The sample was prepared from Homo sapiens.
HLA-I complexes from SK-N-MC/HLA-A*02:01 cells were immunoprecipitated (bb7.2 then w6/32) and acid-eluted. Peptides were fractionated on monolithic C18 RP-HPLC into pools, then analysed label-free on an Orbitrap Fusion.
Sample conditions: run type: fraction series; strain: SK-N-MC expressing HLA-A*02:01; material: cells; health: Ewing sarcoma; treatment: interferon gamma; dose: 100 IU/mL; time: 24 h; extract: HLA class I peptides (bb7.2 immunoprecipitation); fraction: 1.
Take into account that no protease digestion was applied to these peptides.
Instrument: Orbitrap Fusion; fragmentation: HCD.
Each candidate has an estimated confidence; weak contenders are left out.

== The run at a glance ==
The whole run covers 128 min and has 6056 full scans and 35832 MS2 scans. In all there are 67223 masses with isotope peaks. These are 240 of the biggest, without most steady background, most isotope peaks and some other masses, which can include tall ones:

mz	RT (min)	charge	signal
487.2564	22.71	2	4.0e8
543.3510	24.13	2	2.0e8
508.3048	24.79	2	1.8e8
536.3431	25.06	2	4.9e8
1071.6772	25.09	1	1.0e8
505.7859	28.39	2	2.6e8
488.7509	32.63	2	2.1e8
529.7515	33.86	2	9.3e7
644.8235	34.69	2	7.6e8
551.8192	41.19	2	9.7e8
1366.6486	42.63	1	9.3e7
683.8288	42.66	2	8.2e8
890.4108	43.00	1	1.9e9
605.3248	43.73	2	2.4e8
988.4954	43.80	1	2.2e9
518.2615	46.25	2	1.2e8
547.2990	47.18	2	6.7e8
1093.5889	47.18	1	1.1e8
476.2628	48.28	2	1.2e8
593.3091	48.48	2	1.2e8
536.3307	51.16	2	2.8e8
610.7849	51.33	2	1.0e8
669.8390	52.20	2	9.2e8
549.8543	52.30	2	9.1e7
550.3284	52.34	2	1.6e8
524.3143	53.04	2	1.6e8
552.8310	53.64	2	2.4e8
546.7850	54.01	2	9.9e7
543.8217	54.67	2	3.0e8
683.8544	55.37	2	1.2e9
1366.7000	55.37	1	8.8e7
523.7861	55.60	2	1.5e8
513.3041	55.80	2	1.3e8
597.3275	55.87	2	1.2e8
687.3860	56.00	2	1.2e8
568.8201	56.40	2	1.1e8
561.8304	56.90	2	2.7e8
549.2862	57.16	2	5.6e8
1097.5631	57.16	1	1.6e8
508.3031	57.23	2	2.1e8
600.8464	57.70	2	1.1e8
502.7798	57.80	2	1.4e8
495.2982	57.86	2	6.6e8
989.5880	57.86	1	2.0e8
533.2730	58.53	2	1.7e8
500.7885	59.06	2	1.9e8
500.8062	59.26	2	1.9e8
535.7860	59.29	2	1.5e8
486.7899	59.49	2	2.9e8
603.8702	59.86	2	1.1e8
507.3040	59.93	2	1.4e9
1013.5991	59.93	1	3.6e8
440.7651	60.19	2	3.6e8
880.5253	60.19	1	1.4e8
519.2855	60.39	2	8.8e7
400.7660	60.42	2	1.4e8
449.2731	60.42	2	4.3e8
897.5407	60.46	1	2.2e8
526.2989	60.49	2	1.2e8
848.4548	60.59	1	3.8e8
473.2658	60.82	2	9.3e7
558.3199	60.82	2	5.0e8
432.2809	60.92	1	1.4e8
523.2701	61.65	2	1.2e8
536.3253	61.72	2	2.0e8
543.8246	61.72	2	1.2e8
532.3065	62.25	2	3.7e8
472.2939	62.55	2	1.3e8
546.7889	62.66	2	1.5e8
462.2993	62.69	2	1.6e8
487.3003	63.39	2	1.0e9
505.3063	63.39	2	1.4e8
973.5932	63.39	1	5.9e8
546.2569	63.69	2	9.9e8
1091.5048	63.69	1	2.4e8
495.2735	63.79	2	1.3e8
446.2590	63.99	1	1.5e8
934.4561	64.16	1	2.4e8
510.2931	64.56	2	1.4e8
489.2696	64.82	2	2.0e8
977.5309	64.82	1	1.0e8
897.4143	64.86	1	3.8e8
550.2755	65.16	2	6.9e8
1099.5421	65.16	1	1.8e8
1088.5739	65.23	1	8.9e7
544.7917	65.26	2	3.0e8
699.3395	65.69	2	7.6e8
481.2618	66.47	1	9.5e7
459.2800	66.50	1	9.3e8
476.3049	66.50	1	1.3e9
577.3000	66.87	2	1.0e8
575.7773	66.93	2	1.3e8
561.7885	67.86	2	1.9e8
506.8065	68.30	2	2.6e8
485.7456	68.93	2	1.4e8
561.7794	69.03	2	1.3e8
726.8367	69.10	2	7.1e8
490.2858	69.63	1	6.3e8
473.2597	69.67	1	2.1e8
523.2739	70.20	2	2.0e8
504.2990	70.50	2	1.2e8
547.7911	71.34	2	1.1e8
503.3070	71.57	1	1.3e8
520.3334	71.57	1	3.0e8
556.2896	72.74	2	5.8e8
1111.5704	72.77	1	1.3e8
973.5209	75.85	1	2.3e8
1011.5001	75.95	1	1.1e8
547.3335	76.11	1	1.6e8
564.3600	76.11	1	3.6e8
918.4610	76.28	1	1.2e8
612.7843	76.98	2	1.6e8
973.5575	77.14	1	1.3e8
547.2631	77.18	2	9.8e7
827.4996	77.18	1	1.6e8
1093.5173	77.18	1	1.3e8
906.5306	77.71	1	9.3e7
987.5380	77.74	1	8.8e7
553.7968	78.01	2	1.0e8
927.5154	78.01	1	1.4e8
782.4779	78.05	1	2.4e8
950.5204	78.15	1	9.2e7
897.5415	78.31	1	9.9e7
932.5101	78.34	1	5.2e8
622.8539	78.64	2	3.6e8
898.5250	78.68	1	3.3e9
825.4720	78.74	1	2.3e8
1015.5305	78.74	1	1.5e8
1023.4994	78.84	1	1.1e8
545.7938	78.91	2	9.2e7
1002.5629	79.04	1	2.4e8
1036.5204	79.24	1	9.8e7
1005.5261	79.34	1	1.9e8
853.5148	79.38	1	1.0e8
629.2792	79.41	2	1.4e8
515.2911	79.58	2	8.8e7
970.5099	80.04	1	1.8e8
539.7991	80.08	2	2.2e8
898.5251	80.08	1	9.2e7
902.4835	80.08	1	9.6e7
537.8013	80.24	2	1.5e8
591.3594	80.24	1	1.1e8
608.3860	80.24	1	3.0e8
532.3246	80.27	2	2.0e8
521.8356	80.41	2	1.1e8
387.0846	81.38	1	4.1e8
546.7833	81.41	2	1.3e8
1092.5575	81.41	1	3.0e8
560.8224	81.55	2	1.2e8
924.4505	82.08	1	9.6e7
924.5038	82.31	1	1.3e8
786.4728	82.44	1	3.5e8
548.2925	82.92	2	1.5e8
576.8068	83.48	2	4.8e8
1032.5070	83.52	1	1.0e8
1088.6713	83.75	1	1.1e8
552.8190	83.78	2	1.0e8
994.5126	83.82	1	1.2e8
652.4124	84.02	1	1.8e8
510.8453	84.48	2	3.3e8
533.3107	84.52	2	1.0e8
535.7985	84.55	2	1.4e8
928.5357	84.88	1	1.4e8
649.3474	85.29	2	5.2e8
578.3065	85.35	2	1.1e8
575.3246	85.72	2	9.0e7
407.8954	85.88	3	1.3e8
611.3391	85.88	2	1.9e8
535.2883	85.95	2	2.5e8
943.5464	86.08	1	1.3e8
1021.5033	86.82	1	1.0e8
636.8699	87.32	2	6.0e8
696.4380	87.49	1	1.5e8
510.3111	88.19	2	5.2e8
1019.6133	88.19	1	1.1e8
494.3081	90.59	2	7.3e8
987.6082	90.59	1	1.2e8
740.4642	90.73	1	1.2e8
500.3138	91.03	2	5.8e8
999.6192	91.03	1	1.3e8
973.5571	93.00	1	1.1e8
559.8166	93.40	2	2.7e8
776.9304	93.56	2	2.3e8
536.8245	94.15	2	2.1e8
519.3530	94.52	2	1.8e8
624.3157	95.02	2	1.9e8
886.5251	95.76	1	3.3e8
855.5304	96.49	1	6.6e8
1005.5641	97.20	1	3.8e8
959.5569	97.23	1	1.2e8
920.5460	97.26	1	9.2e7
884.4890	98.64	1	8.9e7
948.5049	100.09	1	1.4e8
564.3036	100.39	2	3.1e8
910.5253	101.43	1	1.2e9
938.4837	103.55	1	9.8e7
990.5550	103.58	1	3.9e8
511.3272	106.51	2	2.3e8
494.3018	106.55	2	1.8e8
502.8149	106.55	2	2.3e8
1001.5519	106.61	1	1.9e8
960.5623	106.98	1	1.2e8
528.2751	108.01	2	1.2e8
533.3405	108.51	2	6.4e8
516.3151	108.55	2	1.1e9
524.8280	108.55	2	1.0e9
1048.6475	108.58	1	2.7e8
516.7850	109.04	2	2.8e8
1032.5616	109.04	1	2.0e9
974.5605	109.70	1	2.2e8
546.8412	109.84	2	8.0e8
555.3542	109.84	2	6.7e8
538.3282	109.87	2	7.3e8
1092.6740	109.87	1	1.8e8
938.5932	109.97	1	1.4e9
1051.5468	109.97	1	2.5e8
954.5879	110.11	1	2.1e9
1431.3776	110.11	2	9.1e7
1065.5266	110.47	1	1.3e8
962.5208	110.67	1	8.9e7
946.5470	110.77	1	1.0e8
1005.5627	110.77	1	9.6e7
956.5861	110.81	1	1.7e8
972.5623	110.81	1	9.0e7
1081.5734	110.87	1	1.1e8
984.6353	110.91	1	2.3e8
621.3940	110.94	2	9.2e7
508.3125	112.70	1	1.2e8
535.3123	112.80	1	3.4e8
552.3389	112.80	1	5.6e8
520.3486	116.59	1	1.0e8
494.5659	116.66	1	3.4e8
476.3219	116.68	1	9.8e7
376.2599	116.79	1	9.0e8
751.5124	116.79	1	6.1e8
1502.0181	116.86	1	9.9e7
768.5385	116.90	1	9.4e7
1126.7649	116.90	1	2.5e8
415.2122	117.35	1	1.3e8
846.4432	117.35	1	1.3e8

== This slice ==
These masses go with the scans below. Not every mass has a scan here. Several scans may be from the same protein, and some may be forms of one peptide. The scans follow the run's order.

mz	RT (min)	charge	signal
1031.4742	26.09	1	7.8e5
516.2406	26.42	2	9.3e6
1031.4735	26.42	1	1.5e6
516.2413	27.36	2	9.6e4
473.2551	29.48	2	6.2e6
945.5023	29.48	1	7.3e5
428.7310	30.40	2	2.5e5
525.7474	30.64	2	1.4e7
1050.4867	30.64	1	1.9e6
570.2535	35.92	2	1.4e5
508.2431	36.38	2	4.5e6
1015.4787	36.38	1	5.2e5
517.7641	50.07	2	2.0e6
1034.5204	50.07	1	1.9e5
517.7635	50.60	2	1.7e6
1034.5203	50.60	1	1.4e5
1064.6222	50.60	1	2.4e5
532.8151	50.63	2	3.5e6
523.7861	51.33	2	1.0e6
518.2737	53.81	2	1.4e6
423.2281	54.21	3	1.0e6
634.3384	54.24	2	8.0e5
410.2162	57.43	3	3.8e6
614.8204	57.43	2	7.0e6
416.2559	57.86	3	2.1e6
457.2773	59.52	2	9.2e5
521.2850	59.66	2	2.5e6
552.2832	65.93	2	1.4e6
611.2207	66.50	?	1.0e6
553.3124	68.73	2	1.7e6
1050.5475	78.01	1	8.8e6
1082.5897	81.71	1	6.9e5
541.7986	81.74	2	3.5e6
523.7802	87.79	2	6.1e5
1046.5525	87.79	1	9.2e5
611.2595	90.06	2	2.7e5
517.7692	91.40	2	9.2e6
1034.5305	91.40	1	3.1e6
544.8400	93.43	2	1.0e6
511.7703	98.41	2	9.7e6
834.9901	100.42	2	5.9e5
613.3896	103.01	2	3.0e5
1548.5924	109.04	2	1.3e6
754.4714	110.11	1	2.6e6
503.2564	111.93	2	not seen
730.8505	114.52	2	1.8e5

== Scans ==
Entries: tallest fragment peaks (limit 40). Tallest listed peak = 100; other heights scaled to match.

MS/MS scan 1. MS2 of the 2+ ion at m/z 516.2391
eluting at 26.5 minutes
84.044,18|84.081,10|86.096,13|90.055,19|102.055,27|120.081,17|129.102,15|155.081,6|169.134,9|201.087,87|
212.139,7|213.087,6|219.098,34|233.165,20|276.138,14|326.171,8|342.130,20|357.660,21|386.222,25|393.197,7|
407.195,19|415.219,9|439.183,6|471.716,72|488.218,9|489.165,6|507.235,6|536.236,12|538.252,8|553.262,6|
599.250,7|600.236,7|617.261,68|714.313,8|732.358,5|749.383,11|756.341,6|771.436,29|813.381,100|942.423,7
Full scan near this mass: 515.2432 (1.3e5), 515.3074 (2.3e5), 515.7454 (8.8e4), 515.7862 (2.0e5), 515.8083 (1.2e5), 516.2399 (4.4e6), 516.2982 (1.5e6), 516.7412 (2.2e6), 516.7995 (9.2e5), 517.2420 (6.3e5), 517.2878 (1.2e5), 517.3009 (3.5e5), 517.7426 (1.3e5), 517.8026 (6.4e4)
Matched peaks:
mz,ion
84.044,immonium E-H2O
84.081,immonium K-NH3
90.055,y1+
102.055,immonium E
201.087,y2-H2O+
212.139,b2-CH4SO+
213.087,internal PD
219.098,y2+
276.138,b2+
326.171,internal EPV
342.130,internal PDE
357.660,b6++
407.195,b7++
415.219,y4+
439.183,internal PDEP
471.716,b8++
488.218,b4+
489.165,internal M[+15.9949]PDE
507.235,parent-H2O++
538.252,internal PDEPV
553.262,b5-CH4SO+
599.250,b5-H2O+
600.236,b5-NH3+
617.261,b5+
714.313,b6+
749.383,b7-CH4SO+
756.341,y7+
813.381,b7+
942.423,b8+
Interpretation: KM[+15.9949]PDEPVEA (0.99)

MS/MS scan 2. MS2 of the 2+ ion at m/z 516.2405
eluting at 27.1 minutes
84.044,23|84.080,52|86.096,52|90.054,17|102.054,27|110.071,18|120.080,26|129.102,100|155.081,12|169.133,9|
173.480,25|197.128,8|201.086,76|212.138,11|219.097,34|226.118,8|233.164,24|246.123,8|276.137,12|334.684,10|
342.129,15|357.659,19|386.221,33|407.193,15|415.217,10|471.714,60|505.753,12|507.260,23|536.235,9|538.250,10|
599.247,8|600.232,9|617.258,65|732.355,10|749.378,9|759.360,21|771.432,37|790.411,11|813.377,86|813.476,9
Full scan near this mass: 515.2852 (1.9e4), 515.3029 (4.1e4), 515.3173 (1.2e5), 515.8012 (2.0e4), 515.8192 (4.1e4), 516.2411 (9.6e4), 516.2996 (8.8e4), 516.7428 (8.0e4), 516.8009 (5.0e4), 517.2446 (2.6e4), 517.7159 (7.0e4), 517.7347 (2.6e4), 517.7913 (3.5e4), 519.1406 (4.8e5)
The same precursor as scan 1. The peaks in common include scan 1's b5+, b6++, b7+, b7++, b8++, y1+, y2+ and y4+.
Matched peaks:
mz,ion
84.044,immonium E-H2O
84.080,immonium K-NH3
90.054,y1+
102.054,immonium E
169.133,internal PV-CO
197.128,internal PV
201.086,y2-H2O+
212.138,b2-CH4SO+
219.097,y2+
276.137,b2+
342.129,internal PDE
357.659,b6++
407.193,b7++
415.217,y4+
471.714,b8++
538.250,internal PDEPV
599.247,b5-H2O+
600.232,b5-NH3+
617.258,b5+
749.378,b7-CH4SO+
813.377,b7+
Interpretation: KM[+15.9949]PDEPVEA (0.99)

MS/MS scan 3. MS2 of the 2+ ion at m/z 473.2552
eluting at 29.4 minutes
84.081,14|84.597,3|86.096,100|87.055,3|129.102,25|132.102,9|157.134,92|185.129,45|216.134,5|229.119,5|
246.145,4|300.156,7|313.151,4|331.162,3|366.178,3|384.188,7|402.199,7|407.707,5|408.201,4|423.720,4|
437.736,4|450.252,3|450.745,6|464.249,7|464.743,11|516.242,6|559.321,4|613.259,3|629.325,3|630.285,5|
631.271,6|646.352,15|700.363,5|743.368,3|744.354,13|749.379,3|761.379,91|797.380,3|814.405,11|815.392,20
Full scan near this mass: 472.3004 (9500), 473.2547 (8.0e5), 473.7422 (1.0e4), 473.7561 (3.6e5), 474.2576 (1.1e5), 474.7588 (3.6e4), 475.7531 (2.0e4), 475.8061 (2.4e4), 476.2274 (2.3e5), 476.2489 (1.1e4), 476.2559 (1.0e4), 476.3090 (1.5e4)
Matched peaks:
mz,ion
84.081,immonium K-NH3
86.096,immonium L/I
87.055,immonium N
132.102,y1+
157.134,a2+
185.129,b2+
216.134,internal SK
229.119,y2-NH3+
246.145,y2+
300.156,b3+
313.151,internal DSK-H2O
331.162,internal DSK
402.199,internal DSKA
407.707,b8++
437.736,y8++
464.249,parent-H2O++
464.743,parent-NH3++
559.321,y5+
629.325,y6-NH3+
646.352,y6+
700.363,b7+
743.368,y7-H2O+
744.354,y7-NH3+
761.379,y7+
797.380,b8-NH3+
814.405,b8+
Interpretation: ALDSKANNL (0.99)

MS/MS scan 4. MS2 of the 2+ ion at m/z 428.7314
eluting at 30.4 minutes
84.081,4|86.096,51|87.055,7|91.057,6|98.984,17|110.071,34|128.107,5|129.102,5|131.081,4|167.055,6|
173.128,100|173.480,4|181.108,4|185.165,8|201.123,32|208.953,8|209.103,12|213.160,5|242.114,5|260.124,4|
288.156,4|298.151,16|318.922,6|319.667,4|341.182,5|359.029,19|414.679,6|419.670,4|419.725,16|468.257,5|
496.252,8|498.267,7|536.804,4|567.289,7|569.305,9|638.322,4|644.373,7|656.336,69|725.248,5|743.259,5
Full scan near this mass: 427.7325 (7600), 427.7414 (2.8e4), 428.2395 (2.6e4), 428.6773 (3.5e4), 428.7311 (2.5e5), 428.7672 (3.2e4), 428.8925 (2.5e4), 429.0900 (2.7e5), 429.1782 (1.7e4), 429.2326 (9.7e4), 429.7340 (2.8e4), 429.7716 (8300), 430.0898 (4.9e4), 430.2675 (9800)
Matched peaks:
mz,ion
86.096,immonium L/I
110.071,immonium H
173.128,a2+
181.108,internal AH-CO
201.123,b2+
209.103,internal AH
288.156,b3+
319.667,b7++
341.182,b4-H2O+
419.725,parent-H2O++
468.257,a5+
496.252,b5+
498.267,y5+
567.289,b6+
569.305,y6+
638.322,b7+
656.336,y7+
Interpretation: SLSAHAALS (0.85) or SLSATVHAA (0.05)

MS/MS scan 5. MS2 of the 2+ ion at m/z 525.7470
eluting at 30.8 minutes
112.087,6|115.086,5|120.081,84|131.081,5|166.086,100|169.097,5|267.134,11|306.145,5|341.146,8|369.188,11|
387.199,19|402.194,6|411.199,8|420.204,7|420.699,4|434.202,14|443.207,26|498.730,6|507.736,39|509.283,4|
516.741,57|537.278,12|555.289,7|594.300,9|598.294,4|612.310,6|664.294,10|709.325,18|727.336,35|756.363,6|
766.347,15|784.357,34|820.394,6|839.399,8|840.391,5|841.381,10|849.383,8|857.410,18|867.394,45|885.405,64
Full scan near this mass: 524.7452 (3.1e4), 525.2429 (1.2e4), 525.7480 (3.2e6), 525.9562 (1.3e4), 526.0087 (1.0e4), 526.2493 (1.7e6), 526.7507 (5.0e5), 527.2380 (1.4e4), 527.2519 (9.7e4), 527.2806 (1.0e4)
Matched peaks:
mz,ion
112.087,immonium R-NH3
120.081,immonium F
166.086,y1+
169.097,internal PA
267.134,y2+
306.145,y3-H2O+
341.146,internal PAGD
369.188,b3-H2O+
387.199,b3+
434.202,b9-H2O++
443.207,b9++
516.741,parent-H2O++
537.278,b5-H2O+
555.289,b5+
594.300,b6-H2O+
612.310,b6+
664.294,y7+
709.325,b7-H2O+
727.336,b7+
756.363,a8+
766.347,b8-H2O+
784.357,b8+
820.394,y8+
857.410,a9+
867.394,b9-H2O+
885.405,b9+
Interpretation: ETRPAGDGTF (0.99)

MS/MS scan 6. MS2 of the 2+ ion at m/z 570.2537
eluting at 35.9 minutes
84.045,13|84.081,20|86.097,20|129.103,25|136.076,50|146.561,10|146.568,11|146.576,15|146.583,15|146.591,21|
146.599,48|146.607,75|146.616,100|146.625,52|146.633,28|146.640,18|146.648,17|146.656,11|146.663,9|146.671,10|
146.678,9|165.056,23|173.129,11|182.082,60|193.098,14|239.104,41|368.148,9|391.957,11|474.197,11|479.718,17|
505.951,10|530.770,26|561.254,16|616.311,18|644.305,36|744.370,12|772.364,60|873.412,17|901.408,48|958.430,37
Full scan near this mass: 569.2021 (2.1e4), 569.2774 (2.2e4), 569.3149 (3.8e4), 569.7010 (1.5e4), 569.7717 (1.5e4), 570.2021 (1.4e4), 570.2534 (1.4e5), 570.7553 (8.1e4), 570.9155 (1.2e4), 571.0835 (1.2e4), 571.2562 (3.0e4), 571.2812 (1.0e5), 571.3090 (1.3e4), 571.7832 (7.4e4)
Matched peaks:
mz,ion
84.045,immonium E-H2O
86.097,immonium L/I
136.076,immonium Y
182.082,y1+
239.104,y2+
368.148,y3+
474.197,b4+
479.718,b9++
561.254,parent-H2O++
616.311,a6+
644.305,b6+
744.370,a7+
772.364,b7+
873.412,a8+
901.408,b8+
958.430,b9+
Interpretation: DSDRGLQEGY (0.95)

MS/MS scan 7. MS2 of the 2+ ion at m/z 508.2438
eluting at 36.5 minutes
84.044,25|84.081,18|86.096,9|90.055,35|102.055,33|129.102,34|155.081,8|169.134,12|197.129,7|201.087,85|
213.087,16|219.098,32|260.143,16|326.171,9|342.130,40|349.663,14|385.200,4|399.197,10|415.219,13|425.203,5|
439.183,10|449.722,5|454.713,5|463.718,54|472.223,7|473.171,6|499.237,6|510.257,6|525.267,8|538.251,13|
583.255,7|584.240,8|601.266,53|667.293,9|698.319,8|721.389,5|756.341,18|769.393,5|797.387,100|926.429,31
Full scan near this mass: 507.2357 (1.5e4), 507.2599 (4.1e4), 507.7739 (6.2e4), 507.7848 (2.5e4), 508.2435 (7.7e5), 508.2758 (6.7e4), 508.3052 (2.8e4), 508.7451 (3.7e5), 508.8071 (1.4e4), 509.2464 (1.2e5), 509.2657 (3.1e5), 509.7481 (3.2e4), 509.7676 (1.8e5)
Against scan 1, the neutral mass is about 15.99 Da lighter. Recurring here: scan 1's y1+, y2+, y4+ and y7+. Moved by the same mass, divided by the ion's charge: scan 1's b2+ to 260.143, b4+ to 472.223, b5+ to 601.266, b6+ to 698.319, b6++ to 349.663.
Matched peaks:
mz,ion
84.044,immonium E-H2O
84.081,immonium K-NH3
90.055,y1+
102.055,immonium E
169.134,internal PV-CO
197.129,internal PV
201.087,y2-H2O+
213.087,internal PD
219.098,y2+
260.143,b2+
326.171,internal EPV
342.130,internal PDE
349.663,b6++
399.197,b7++
415.219,y4+
439.183,internal PDEP
454.713,b8-H2O++
463.718,b8++
472.223,b4+
473.171,internal MPDE
499.237,parent-H2O++
538.251,internal PDEPV
583.255,b5-H2O+
584.240,b5-NH3+
601.266,b5+
667.293,internal PDEPVE
698.319,b6+
756.341,y7+
769.393,a7+
797.387,b7+
926.429,b8+
Interpretation: KMPDEPVEA (0.99)

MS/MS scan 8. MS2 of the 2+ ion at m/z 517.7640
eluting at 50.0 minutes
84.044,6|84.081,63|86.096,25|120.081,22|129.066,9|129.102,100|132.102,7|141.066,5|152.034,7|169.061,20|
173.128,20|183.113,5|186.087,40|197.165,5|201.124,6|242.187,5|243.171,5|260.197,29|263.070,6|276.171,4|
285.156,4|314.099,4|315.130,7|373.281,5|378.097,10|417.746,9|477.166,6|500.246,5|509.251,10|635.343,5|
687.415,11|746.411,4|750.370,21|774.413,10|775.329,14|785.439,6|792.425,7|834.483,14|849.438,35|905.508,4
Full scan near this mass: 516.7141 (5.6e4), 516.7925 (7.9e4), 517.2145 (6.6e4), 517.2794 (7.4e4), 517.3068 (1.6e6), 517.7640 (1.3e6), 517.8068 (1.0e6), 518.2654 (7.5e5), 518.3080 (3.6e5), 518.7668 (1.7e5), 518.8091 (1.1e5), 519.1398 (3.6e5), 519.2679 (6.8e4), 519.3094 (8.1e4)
Matched peaks:
mz,ion
84.044,immonium Q-NH3
84.081,immonium K-NH3
86.096,immonium L/I
132.102,y1+
169.061,b2-NH3+
186.087,b2+
242.187,y2-H2O+
243.171,y2-NH3+
260.197,y2+
285.156,b3+
373.281,y3+
378.097,internal DM[+15.9949]D
477.166,internal VDM[+15.9949]D
509.251,parent-NH3++
635.343,y5+
750.370,y6+
775.329,b7+
785.439,y7-CH4SO+
849.438,y7+
Interpretation: GQVDM[+15.9949]DIKL (0.99)

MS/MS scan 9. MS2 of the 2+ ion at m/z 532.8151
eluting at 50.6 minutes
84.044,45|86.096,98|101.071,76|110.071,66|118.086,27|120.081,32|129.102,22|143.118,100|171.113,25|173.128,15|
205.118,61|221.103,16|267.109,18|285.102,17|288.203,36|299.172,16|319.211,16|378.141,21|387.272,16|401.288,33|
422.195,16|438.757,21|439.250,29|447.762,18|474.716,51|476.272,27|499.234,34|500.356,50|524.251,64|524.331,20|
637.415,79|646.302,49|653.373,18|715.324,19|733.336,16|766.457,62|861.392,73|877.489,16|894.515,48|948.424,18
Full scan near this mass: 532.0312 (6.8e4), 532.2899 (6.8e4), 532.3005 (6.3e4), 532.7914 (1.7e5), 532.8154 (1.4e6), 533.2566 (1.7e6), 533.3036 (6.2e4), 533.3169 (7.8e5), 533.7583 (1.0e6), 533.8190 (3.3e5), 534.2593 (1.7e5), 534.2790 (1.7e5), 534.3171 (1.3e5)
Matched peaks:
mz,ion
84.044,immonium E-H2O
86.096,immonium L/I
101.071,immonium Q
110.071,immonium H
143.118,a2+
171.113,b2+
267.109,internal EH
288.203,y2+
299.172,b3+
319.211,y5++
401.288,y3+
438.757,y7-H2O++
439.250,y7-NH3++
447.762,y7++
500.356,y4+
637.415,y5+
766.457,y6+
877.489,y7-NH3+
894.515,y7+
Interpretation: GLQEHVIRL (0.99)
Likely co-fragmented peptide: HM[+15.9949]TIFSQSV (2+, m/z 533.26): y1+ 118.086, y2+ 205.118, b2+ 285.102, b4+ 499.234, b5+ 646.302, b6+ 733.336, b7+ 861.392, b8+ 948.424

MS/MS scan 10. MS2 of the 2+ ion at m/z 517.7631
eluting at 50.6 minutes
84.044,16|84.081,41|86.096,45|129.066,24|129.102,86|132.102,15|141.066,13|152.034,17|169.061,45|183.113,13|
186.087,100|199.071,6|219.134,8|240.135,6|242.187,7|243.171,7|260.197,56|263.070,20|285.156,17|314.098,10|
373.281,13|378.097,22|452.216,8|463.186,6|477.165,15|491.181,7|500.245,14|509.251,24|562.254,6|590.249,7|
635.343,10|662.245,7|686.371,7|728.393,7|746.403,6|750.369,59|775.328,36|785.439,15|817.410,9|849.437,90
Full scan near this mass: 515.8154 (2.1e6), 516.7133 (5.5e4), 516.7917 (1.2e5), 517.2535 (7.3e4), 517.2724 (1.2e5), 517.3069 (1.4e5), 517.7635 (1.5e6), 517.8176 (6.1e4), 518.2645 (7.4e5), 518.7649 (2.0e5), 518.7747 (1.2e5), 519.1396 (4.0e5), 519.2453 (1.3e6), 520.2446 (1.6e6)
The same precursor as scan 8. Recurring here: scan 8's b3+, b7+, y1+, y2+, y3+, y5+, y6+ and y7+.
Matched peaks:
mz,ion
84.044,immonium Q-NH3
84.081,immonium K-NH3
86.096,immonium L/I
132.102,y1+
169.061,b2-NH3+
186.087,b2+
242.187,y2-H2O+
243.171,y2-NH3+
260.197,y2+
263.070,internal DM[+15.9949]
285.156,b3+
373.281,y3+
378.097,internal DM[+15.9949]D
452.216,b8++
477.165,internal VDM[+15.9949]D
491.181,internal DM[+15.9949]DI
509.251,parent-NH3++
635.343,y5+
662.245,b6+
686.371,y6-CH4SO+
750.369,y6+
775.328,b7+
785.439,y7-CH4SO+
849.437,y7+
Interpretation: GQVDM[+15.9949]DIKL (0.99)

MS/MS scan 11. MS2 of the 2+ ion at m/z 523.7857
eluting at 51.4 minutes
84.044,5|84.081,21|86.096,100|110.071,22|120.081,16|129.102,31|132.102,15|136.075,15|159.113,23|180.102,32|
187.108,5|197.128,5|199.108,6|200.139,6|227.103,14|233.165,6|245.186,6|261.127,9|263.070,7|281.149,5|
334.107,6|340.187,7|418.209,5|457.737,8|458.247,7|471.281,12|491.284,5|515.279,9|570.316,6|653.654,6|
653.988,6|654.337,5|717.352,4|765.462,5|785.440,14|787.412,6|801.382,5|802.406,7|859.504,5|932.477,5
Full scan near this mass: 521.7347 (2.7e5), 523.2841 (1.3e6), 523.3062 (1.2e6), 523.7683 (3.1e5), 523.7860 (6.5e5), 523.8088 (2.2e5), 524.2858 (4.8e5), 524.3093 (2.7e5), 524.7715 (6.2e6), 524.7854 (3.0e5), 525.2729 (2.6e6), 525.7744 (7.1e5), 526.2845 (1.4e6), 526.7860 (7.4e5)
Matched peaks: -
Interpretation: no peptide assigned

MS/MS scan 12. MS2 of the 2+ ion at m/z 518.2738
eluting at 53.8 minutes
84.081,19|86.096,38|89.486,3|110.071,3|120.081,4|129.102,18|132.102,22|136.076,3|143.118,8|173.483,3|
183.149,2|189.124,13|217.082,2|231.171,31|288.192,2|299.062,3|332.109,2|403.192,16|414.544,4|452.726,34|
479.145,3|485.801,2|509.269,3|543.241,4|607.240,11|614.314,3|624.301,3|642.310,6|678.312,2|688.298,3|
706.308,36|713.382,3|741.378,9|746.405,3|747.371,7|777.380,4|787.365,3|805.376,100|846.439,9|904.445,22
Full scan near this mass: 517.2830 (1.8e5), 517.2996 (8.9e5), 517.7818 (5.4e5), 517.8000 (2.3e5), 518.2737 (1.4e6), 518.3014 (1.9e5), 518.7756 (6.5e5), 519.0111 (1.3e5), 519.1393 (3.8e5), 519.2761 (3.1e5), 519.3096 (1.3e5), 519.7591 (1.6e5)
Matched peaks:
mz,ion
84.081,immonium K-NH3
86.096,immonium L/I
132.102,y1+
217.082,internal DT
231.171,y2+
332.109,internal DTD
403.192,b7++
452.726,b8++
479.145,internal M[+15.9949]DTD
509.269,parent-H2O++
543.241,b5-CH4SO+
607.240,b5+
642.310,b6-CH4SO+
678.312,a6+
688.298,b6-H2O+
706.308,b6+
741.378,b7-CH4SO+
777.380,a7+
787.365,b7-H2O+
805.376,b7+
904.445,b8+
Interpretation: KM[+15.9949]DTDVVVL (0.99)

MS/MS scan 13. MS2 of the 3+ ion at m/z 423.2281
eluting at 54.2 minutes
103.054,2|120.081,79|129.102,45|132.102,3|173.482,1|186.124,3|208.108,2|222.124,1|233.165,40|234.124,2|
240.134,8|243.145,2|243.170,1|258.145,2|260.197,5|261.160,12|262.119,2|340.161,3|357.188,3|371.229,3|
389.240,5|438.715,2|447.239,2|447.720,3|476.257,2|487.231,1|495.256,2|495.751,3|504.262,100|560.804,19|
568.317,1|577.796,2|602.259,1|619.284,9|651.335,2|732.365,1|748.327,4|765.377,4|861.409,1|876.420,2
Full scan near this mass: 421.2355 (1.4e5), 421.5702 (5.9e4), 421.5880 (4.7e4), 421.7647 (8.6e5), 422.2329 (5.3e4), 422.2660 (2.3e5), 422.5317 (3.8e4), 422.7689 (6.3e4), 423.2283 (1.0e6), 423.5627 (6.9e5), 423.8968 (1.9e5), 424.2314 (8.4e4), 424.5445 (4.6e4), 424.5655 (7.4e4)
Matched peaks:
mz,ion
120.081,immonium F
132.102,y1+
186.124,internal GK
233.165,a2+
234.124,internal NF-CO
240.134,internal EK-H2O
243.145,internal KN
243.170,y2-NH3+
258.145,internal EK
260.197,y2+
261.160,b2+
262.119,internal NF
357.188,b4-H2O+
371.229,y3-H2O+
389.240,y3+
447.239,y7++
495.256,y9-H2O++
495.751,y9-NH3++
504.262,y4+
560.804,y10++
651.335,y5+
765.377,y6+
Interpretation: FLGGKNFDEKL (0.99)

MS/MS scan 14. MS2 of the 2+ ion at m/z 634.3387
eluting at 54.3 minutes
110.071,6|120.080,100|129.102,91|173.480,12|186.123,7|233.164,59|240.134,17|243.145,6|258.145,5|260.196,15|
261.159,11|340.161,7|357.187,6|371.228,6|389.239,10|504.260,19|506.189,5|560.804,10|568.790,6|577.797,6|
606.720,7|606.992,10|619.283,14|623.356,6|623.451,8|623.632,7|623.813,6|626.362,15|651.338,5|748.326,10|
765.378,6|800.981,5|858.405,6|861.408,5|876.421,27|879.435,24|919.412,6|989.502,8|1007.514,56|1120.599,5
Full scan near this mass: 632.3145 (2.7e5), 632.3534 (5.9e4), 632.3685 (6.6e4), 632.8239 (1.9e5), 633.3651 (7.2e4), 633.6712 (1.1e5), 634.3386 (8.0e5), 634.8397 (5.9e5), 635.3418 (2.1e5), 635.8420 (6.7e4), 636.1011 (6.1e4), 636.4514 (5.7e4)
The same neutral mass as scan 13, at another charge and at about the same time. The peaks in common include scan 13's b2+, y2+, y3+, y5+, y6+ and y10++.
Matched peaks:
mz,ion
120.080,immonium F
186.123,internal GK
233.164,a2+
240.134,internal EK-H2O
243.145,internal KN
258.145,internal EK
260.196,y2+
261.159,b2+
357.187,internal GGKN
371.228,y3-H2O+
389.239,y3+
506.189,internal NFDE
560.804,y10++
568.790,b10++
651.338,y5+
765.378,y6+
879.435,b8+
989.502,y9-H2O+
1007.514,y9+
1120.599,y10+
Interpretation: FLGGKNFDEKL (0.99)

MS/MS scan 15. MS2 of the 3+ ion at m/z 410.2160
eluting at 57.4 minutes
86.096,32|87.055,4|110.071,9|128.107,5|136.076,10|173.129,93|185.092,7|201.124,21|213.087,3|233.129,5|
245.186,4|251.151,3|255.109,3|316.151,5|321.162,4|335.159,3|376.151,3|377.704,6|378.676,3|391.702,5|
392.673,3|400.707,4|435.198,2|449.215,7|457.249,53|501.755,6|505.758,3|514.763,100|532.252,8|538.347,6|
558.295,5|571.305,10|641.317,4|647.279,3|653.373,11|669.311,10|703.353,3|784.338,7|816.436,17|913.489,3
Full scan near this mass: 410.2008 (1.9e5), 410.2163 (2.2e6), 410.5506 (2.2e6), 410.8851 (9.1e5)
Matched peaks:
mz,ion
86.096,immonium L/I
110.071,immonium H
136.076,immonium Y
173.129,a2+
185.092,internal DP-CO
201.124,b2+
213.087,internal DP
245.186,y2+
251.151,internal HL
316.151,b3+
376.151,internal DPY
435.198,internal YDR
457.249,y7++
505.758,y8-H2O++
514.763,y8++
532.252,internal PYDR
538.347,y4+
571.305,y9++
653.373,y5+
669.311,internal PYDRH
816.436,y6+
913.489,y7+
Interpretation: SLDPYDRHLL (0.99)

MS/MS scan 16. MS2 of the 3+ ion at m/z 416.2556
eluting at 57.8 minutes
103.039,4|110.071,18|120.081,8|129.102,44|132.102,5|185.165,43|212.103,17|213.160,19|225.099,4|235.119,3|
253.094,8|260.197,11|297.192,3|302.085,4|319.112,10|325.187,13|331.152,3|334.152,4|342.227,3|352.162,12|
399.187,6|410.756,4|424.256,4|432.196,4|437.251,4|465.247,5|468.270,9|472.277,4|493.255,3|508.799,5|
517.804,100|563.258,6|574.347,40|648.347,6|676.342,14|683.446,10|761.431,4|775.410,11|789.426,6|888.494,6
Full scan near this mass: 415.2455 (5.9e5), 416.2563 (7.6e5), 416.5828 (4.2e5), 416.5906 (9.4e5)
Matched peaks:
mz,ion
110.071,immonium H
132.102,y1+
185.165,a2+
212.103,internal PN
213.160,b2+
225.099,internal DH-CO
235.119,internal HP
253.094,internal DH
260.197,y2+
325.187,internal PNI
342.227,y6++
352.162,internal VDH
410.756,y7++
424.256,internal PNIV
465.247,internal LVDH
468.270,y8++
508.799,y9-H2O++
517.804,y9++
574.347,y10++
683.446,y6+
775.410,b7+
888.494,b8+
Interpretation: VLVDHPNIVKL (0.99)

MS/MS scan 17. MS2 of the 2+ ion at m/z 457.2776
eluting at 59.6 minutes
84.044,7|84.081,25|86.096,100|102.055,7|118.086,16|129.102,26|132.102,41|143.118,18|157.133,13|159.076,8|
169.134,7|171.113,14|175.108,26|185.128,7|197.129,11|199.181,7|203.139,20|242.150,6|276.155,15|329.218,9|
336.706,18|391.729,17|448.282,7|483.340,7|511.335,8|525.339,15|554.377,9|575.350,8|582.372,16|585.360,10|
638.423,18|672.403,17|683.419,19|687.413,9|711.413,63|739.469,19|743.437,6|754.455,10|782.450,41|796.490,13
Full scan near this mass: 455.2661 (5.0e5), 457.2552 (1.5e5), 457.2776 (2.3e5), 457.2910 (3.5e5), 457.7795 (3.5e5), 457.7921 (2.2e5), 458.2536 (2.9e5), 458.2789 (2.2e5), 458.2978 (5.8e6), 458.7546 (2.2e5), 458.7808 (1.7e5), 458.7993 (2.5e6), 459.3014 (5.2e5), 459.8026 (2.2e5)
Matched peaks:
mz,ion
84.044,immonium E-H2O
86.096,immonium L/I
102.055,immonium E
132.102,y1+
185.128,y2-H2O+
203.139,y2+
242.150,b3+
336.706,y6++
391.729,b8++
554.377,a6+
582.372,b6+
672.403,y6+
683.419,a7+
711.413,b7+
754.455,a8+
782.450,b8+
Interpretation: GALRAIEAL (0.35) or LQIRAEAL (0.30)

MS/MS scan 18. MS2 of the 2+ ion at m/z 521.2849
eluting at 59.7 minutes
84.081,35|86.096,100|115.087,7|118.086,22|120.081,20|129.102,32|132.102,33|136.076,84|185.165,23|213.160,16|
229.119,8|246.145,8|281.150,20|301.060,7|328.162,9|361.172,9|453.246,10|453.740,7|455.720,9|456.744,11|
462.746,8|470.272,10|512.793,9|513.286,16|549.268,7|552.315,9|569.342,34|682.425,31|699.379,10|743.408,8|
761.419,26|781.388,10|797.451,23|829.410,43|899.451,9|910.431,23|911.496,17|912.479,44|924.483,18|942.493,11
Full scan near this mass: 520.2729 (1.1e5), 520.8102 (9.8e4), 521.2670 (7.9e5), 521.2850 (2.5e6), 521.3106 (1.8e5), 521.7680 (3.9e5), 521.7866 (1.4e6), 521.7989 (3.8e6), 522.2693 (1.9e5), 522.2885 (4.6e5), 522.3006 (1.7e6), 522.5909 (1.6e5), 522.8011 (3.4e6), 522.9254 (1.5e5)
Matched peaks:
mz,ion
84.081,immonium K-NH3
86.096,immonium L/I
118.086,y1+
120.081,immonium F
136.076,immonium Y
185.165,a2+
213.160,b2+
281.150,y2+
453.740,b8-H2O++
462.746,b8++
743.408,b7-H2O+
761.419,b7+
829.410,y7+
924.483,b8+
942.493,y8+
Interpretation: VLKDGFTYV (0.99)
Likely co-fragmented peptide: KINNVIDNL (2+, m/z 521.80): y1+ 132.102, y2+ 246.145, y3+ 361.172, b4+ 470.272, b5+ 569.342, b6+ 682.425, b7+ 797.451, b8+ 911.496

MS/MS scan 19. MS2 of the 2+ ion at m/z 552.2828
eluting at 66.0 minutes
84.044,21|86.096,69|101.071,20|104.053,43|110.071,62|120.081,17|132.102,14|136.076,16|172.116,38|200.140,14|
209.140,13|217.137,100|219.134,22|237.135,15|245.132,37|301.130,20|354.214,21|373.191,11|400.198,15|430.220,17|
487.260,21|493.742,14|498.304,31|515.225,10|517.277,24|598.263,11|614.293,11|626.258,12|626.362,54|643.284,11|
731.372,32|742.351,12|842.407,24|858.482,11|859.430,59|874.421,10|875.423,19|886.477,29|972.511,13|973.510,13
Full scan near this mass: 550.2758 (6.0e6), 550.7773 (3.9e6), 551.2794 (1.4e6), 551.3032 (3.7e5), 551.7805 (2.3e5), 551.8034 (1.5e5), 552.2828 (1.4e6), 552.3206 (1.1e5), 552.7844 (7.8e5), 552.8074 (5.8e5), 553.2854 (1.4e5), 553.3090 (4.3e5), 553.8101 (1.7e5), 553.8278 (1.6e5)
Matched peaks:
mz,ion
84.044,immonium Q-NH3
86.096,immonium L/I
101.071,immonium Q
104.053,immonium M
110.071,immonium H
136.076,immonium Y
209.140,internal HV-CO
217.137,a2+
237.135,internal HV
245.132,b2+
301.130,internal YH
354.214,y3+
373.191,b3+
400.198,internal VYH
430.220,y7++
493.742,b8++
515.225,internal DVYH
517.277,y4+
731.372,y6+
842.407,y7-NH3+
859.430,y7+
972.511,y8+
Interpretation: MLQDVYHVV (0.99)
Likely co-fragmented peptide: RILDQPYSL (2+, m/z 552.81): y1+ 132.102, y2+ 219.134, b4+ 498.304, b5+ 626.362, b7+ 886.477, b8+ 973.510

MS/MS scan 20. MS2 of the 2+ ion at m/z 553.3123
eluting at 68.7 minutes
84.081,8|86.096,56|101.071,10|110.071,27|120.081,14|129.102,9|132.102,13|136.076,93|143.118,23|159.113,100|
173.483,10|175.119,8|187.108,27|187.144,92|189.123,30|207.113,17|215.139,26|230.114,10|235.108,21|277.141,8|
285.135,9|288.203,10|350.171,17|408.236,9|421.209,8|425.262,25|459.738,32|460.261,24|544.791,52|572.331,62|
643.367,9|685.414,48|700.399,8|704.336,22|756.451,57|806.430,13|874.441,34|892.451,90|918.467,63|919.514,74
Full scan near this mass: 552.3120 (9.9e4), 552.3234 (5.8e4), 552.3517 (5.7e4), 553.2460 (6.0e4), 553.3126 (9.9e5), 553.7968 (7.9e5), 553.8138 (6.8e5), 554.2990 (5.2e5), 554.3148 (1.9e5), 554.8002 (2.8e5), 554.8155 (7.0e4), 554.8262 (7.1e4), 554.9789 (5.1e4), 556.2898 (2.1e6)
Matched peaks:
mz,ion
86.096,immonium L/I
110.071,immonium H
120.081,immonium F
132.102,y1+
136.076,immonium Y
159.113,a2+
187.108,b2+
207.113,internal YA-CO
235.108,internal YA
285.135,internal FH
288.203,y2+
350.171,b3+
408.236,y3-NH3+
421.209,b4+
425.262,y3+
460.261,y7++
572.331,y4+
685.414,y5+
756.451,y6+
919.514,y7+
Interpretation: SVYALFHRL (0.99)

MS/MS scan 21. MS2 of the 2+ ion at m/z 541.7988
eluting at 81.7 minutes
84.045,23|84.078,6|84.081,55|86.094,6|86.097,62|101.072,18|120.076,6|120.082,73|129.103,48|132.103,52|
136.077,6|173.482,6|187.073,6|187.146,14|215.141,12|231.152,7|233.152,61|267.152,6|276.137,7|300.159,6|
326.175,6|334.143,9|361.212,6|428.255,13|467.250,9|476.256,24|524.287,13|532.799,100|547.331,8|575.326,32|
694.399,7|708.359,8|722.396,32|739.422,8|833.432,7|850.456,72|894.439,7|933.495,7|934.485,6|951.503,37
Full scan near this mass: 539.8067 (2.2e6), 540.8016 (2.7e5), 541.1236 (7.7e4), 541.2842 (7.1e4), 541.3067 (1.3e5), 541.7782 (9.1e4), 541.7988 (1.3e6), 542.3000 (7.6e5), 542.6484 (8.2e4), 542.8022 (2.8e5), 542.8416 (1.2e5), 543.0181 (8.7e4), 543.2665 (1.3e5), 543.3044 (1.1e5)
Matched peaks:
mz,ion
84.045,immonium Q-NH3
86.097,immonium L/I
101.072,immonium Q
120.082,immonium F
132.103,y1+
215.141,y2-H2O+
233.152,y2+
276.137,b2+
361.212,y3+
428.255,internal QVSL
476.256,internal SLFQ
532.799,parent-H2O++
547.331,a5+
575.326,b5+
694.399,a6+
722.396,b6+
833.432,b7-NH3+
850.456,b7+
933.495,b8-H2O+
934.485,b8-NH3+
951.503,b8+
Interpretation: FQVSLFQTL (0.90)

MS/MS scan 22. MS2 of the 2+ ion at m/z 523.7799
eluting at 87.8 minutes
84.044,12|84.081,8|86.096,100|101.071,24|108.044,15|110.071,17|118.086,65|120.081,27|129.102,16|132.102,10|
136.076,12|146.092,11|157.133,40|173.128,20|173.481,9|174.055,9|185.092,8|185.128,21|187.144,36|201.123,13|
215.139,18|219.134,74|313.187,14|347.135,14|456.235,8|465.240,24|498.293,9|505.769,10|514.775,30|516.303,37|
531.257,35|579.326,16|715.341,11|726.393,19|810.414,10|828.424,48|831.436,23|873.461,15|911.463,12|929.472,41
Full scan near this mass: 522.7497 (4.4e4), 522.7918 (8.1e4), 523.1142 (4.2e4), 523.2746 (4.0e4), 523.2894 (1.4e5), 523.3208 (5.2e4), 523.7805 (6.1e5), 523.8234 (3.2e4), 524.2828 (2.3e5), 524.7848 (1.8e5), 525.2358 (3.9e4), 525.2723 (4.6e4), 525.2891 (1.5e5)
Matched peaks:
mz,ion
118.086,y1+
173.128,a2+
201.123,b2+
219.134,y2+
498.293,b5+
514.775,parent-H2O++
531.257,y5-H2O+
810.414,b8-H2O+
828.424,b8+
911.463,b9-H2O+
929.472,b9+
Interpretation: TVPTVWGSTV (0.85)

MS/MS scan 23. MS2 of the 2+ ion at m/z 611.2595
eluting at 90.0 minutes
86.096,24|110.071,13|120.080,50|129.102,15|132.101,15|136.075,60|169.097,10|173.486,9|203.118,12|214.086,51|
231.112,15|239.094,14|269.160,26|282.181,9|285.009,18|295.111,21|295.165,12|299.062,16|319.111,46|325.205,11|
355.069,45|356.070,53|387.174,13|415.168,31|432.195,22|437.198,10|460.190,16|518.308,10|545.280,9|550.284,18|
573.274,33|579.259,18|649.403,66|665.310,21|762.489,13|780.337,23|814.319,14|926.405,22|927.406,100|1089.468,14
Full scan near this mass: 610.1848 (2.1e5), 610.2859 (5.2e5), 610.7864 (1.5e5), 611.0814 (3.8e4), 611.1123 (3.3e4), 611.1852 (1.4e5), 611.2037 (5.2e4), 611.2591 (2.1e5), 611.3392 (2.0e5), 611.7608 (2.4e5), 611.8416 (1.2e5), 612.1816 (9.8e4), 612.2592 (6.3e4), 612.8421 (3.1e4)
Matched peaks:
mz,ion
86.096,immonium L/I
120.080,immonium F
132.101,y1+
231.112,b2-CH4SO+
295.111,b2+
550.284,y4+
579.259,parent-CH4SO++
665.310,y5+
780.337,y6+
927.406,y7+
Interpretation: FM[+15.9949]FDDMMRI (0.99)

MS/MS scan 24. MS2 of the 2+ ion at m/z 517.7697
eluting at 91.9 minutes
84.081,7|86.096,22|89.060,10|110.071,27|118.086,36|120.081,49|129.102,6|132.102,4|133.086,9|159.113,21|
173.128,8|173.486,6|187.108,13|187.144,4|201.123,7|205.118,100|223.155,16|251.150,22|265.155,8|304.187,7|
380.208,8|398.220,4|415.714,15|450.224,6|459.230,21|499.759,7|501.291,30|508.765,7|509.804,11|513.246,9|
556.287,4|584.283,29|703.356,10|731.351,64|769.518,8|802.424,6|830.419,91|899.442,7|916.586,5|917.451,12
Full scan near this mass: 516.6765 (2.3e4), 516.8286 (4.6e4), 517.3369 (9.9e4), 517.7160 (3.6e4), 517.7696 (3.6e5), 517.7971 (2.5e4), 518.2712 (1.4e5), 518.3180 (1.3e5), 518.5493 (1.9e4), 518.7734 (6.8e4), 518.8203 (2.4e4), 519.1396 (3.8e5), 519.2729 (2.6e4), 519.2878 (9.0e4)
Matched peaks:
mz,ion
86.096,immonium L/I
110.071,immonium H
118.086,y1+
120.081,immonium F
187.108,y2-H2O+
205.118,y2+
223.155,a2+
251.150,b2+
304.187,y3+
380.208,b3-H2O+
398.220,b3+
415.714,b7++
450.224,b8-H2O++
459.230,b8++
508.765,parent-H2O++
513.246,b4+
556.287,a5+
584.283,b5+
703.356,a6+
731.351,b6+
802.424,a7+
830.419,b7+
899.442,b8-H2O+
917.451,b8+
Interpretation: HLFDAFVSV (0.99)

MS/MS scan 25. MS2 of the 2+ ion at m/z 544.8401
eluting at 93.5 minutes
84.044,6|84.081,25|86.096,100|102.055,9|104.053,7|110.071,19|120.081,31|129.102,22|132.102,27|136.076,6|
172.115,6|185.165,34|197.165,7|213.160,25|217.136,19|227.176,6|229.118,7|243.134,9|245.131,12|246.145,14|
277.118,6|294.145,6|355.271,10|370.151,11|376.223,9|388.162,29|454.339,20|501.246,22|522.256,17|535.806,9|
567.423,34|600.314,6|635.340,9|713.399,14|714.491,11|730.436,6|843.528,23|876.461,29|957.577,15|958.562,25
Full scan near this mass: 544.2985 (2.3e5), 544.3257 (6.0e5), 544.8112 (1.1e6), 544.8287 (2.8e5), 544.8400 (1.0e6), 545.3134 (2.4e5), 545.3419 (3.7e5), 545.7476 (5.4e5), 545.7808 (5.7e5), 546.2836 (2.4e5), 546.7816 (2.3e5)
Matched peaks:
mz,ion
84.044,immonium E-H2O
84.081,immonium K-NH3
86.096,immonium L/I
102.055,immonium E
120.081,immonium F
132.102,y1+
227.176,internal LL
229.118,y2-NH3+
246.145,y2+
277.118,internal FE
355.271,b3+
454.339,b4+
522.256,y4+
567.423,b5+
635.340,y5+
714.491,b6+
843.528,b7+
957.577,b8+
Interpretation: KLLVIFENI (0.99)
Likely co-fragmented peptide: VLSYHIPFL (2+, m/z 544.81): b2+ 213.160, y3+ 376.223, b5+ 600.314, b6+ 713.399, y7+ 876.461

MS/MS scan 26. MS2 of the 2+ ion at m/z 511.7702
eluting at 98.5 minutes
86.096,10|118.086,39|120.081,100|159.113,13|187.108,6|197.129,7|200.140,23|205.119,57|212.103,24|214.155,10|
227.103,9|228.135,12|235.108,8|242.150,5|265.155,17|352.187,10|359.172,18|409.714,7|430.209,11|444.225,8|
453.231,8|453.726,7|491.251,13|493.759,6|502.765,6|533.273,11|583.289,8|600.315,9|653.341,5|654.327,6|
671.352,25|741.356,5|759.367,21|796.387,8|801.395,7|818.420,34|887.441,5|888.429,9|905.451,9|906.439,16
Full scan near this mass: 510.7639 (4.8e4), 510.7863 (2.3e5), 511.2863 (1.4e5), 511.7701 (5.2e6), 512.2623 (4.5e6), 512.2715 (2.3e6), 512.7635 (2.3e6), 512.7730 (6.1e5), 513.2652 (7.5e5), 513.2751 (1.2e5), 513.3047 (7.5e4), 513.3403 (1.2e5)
Matched peaks:
mz,ion
86.096,immonium L/I
118.086,y1+
120.081,immonium F
187.108,y2-H2O+
205.119,y2+
212.103,internal PN
214.155,a2+
235.108,internal FS
242.150,b2+
352.187,y3+
359.172,internal PNF
430.209,internal PNFA
502.765,parent-H2O++
583.289,b5-NH3+
600.315,b5+
653.341,b6-H2O+
654.327,b6-NH3+
671.352,b6+
801.395,b7-NH3+
818.420,b7+
887.441,b8-H2O+
888.429,b8-NH3+
905.451,b8+
Interpretation: QLPNFAFSV (0.99)
Likely co-fragmented peptide: NIFGTPEFV (2+, m/z 512.26): b2+ 228.135, y2+ 265.155, y4+ 491.251, b5+ 533.273, b7+ 759.367, y7+ 796.387, b8+ 906.439

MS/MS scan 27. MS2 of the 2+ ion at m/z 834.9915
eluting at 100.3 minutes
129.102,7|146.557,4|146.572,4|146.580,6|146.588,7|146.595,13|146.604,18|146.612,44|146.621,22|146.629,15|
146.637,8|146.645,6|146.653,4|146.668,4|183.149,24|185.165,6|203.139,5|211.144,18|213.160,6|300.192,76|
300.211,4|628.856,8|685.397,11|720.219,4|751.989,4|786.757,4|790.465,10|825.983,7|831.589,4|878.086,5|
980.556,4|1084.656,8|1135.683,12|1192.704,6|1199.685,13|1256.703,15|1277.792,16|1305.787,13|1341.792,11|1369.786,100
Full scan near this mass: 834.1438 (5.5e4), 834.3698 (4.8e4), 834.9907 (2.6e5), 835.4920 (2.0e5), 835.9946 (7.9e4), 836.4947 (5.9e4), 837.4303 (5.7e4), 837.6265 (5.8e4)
Matched peaks:
mz,ion
183.149,internal LP-CO
185.165,a2+
203.139,y2+
211.144,internal LP
213.160,b2+
300.192,y3+
628.856,b12++
685.397,b13++
790.465,b15++
825.983,parent-H2O++
1084.656,b10+
1135.683,b11-CH4SO+
1192.704,b12-CH4SO+
1199.685,b11+
1256.703,b12+
1305.787,b13-CH4SO+
1341.792,a13+
1369.786,b13+
Interpretation: VLLTM[+15.9949]IARVADGLPLA (0.90)

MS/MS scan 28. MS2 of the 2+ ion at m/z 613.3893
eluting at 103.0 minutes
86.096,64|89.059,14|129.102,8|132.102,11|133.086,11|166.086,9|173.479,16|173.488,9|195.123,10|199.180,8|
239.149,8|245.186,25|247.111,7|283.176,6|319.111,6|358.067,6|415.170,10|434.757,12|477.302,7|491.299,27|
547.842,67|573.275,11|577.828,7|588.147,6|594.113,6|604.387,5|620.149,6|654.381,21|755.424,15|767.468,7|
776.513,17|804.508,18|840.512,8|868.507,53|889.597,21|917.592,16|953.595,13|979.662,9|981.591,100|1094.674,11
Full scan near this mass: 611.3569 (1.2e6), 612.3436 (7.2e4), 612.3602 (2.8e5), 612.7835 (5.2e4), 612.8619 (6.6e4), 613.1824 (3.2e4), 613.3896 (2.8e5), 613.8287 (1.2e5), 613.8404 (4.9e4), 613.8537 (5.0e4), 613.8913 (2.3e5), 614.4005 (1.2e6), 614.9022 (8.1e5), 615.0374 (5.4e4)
Matched peaks:
mz,ion
86.096,immonium L/I
132.102,y1+
245.186,y2+
247.111,b2+
434.757,b8++
491.299,b9++
547.842,b10++
604.387,parent-H2O++
755.424,b7+
804.508,b8-CH4SO+
840.512,a8+
868.507,b8+
917.592,b9-CH4SO+
953.595,a9+
979.662,y9+
981.591,b9+
1094.674,b10+
Interpretation: VM[+15.9949]APRALLLLL (0.95)

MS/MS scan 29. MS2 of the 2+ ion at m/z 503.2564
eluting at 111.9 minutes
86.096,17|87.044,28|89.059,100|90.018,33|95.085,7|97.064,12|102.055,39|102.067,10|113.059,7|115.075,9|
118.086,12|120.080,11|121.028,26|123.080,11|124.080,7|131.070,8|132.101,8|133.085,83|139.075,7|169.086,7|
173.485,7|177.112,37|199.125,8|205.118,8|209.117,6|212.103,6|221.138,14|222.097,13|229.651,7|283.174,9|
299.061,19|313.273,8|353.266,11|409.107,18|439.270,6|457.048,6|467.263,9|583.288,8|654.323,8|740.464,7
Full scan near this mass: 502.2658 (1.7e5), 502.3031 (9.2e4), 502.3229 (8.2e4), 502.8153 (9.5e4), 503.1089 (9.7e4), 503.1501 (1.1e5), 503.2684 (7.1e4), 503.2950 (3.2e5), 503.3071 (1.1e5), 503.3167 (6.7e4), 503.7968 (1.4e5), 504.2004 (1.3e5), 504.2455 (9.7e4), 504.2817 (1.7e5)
Relative to scan 26, the neutral mass is about 17.03 Da lighter. The peaks in common include scan 26's y1+ and y2+. Moved by the same mass: that scan's b5+ to 583.288, b6+ to 654.323.
Matched peaks:
mz,ion
86.096,immonium L/I
118.086,y1+
120.080,immonium F
205.118,y2+
583.288,b5+
654.323,b6+
Interpretation: [-17.0265]-QLPNFAFSV (0.90)

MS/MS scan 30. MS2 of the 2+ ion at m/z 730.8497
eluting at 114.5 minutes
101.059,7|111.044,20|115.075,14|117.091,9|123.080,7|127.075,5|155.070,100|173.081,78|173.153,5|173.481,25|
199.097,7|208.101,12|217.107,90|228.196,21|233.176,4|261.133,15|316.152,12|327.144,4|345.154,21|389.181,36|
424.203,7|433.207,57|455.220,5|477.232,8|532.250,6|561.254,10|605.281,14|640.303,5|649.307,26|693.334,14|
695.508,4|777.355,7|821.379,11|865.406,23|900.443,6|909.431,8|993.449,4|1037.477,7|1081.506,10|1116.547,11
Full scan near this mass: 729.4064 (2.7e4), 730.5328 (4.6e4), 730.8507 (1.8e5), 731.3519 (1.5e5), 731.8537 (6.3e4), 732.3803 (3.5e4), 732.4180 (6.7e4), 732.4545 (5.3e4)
Matched peaks: -
Interpretation: not identified

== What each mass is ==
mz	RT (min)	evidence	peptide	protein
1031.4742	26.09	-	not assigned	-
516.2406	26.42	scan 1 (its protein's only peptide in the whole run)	KM[+15.9949]PDEPVEA	BRD3 (rests on one peptide)
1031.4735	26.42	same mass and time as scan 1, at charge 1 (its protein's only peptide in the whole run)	KM[+15.9949]PDEPVEA	BRD3 (rests on one peptide)
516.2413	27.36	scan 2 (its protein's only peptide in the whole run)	KM[+15.9949]PDEPVEA	BRD3 (rests on one peptide)
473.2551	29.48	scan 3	ALDSKANNL	SEC22B
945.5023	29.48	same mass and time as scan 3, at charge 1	ALDSKANNL	SEC22B
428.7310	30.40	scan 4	SLSAHAALS	-
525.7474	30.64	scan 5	ETRPAGDGTF	HLA-C (or a close relative)
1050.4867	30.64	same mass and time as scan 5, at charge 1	ETRPAGDGTF	HLA-C (or a close relative)
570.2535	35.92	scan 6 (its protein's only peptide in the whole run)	DSDRGLQEGY	UBE2O (rests on one peptide)
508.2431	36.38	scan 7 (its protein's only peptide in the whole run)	KMPDEPVEA	BRD3 (rests on one peptide)
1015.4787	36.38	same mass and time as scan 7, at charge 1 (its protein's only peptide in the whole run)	KMPDEPVEA	BRD3 (rests on one peptide)
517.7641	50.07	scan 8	GQVDM[+15.9949]DIKL	KIF1C
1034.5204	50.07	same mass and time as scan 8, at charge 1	GQVDM[+15.9949]DIKL	KIF1C
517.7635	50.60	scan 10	GQVDM[+15.9949]DIKL	KIF1C
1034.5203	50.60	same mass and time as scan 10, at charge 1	GQVDM[+15.9949]DIKL	KIF1C
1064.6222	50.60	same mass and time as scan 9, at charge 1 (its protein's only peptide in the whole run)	GLQEHVIRL	MAP3K4 (rests on one peptide)
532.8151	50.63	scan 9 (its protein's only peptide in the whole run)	GLQEHVIRL	MAP3K4 (rests on one peptide)
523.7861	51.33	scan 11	not assigned	-
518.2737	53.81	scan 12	KM[+15.9949]DTDVVVL	TSC1
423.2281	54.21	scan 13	FLGGKNFDEKL	HSPH1
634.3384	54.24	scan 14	FLGGKNFDEKL	HSPH1
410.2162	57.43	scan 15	SLDPYDRHLL	RBM4
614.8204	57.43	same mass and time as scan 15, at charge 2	SLDPYDRHLL	RBM4
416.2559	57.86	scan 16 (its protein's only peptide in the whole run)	VLVDHPNIVKL	NRBP2 (rests on one peptide)
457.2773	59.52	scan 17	GALRAIEAL (only a guess)	-
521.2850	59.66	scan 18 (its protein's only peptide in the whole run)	VLKDGFTYV	NAA60 (rests on one peptide)
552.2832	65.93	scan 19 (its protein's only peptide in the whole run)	MLQDVYHVV	SATB1 (or a close relative) (rests on one peptide)
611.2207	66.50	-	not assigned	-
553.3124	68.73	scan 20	SVYALFHRL	TSC1
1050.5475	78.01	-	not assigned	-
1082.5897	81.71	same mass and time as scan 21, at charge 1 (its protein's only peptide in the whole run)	FQVSLFQTL	CUL4A (rests on one peptide)
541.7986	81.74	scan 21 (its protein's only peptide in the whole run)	FQVSLFQTL	CUL4A (rests on one peptide)
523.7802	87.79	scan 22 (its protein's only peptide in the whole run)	TVPTVWGSTV	RNF128 (rests on one peptide)
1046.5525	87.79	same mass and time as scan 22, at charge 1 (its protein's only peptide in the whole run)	TVPTVWGSTV	RNF128 (rests on one peptide)
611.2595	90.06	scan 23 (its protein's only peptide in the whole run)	FM[+15.9949]FDDMMRI	LDB1 (rests on one peptide)
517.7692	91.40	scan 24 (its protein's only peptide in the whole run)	HLFDAFVSV	DEPDC1B (rests on one peptide)
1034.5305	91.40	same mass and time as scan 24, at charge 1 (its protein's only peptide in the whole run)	HLFDAFVSV	DEPDC1B (rests on one peptide)
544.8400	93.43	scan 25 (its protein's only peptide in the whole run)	KLLVIFENI	ARMCX3 (rests on one peptide)
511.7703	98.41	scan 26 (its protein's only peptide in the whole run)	QLPNFAFSV	TCF25 (rests on one peptide)
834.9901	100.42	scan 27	VLLTM[+15.9949]IARVADGLPLA	SEC22B
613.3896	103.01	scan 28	VM[+15.9949]APRALLLLL	HLA-C
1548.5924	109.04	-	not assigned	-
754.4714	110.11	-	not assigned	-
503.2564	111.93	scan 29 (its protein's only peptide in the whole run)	[-17.0265]-QLPNFAFSV	TCF25 (rests on one peptide)
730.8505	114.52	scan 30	not assigned	-

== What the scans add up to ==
- Scans 3 and 27: 2 peptides of Vesicle-trafficking protein SEC22b (SEC22B, O75396). These scans cover residues 2-17 and 165-173 of its 215 residues.
- Scans 5 and 28: 2 peptides of HLA class I histocompatibility antigen, C alpha chain (HLA-C, P10321). These scans cover residues 3-13 and 256-265 of its 366 residues. 1 of the peptides could also come from a close relative.
- Scans 12 and 20: 2 peptides of Hamartin (TSC1, Q92574). These scans cover residues 121-129 and 183-191 of its 1164 residues.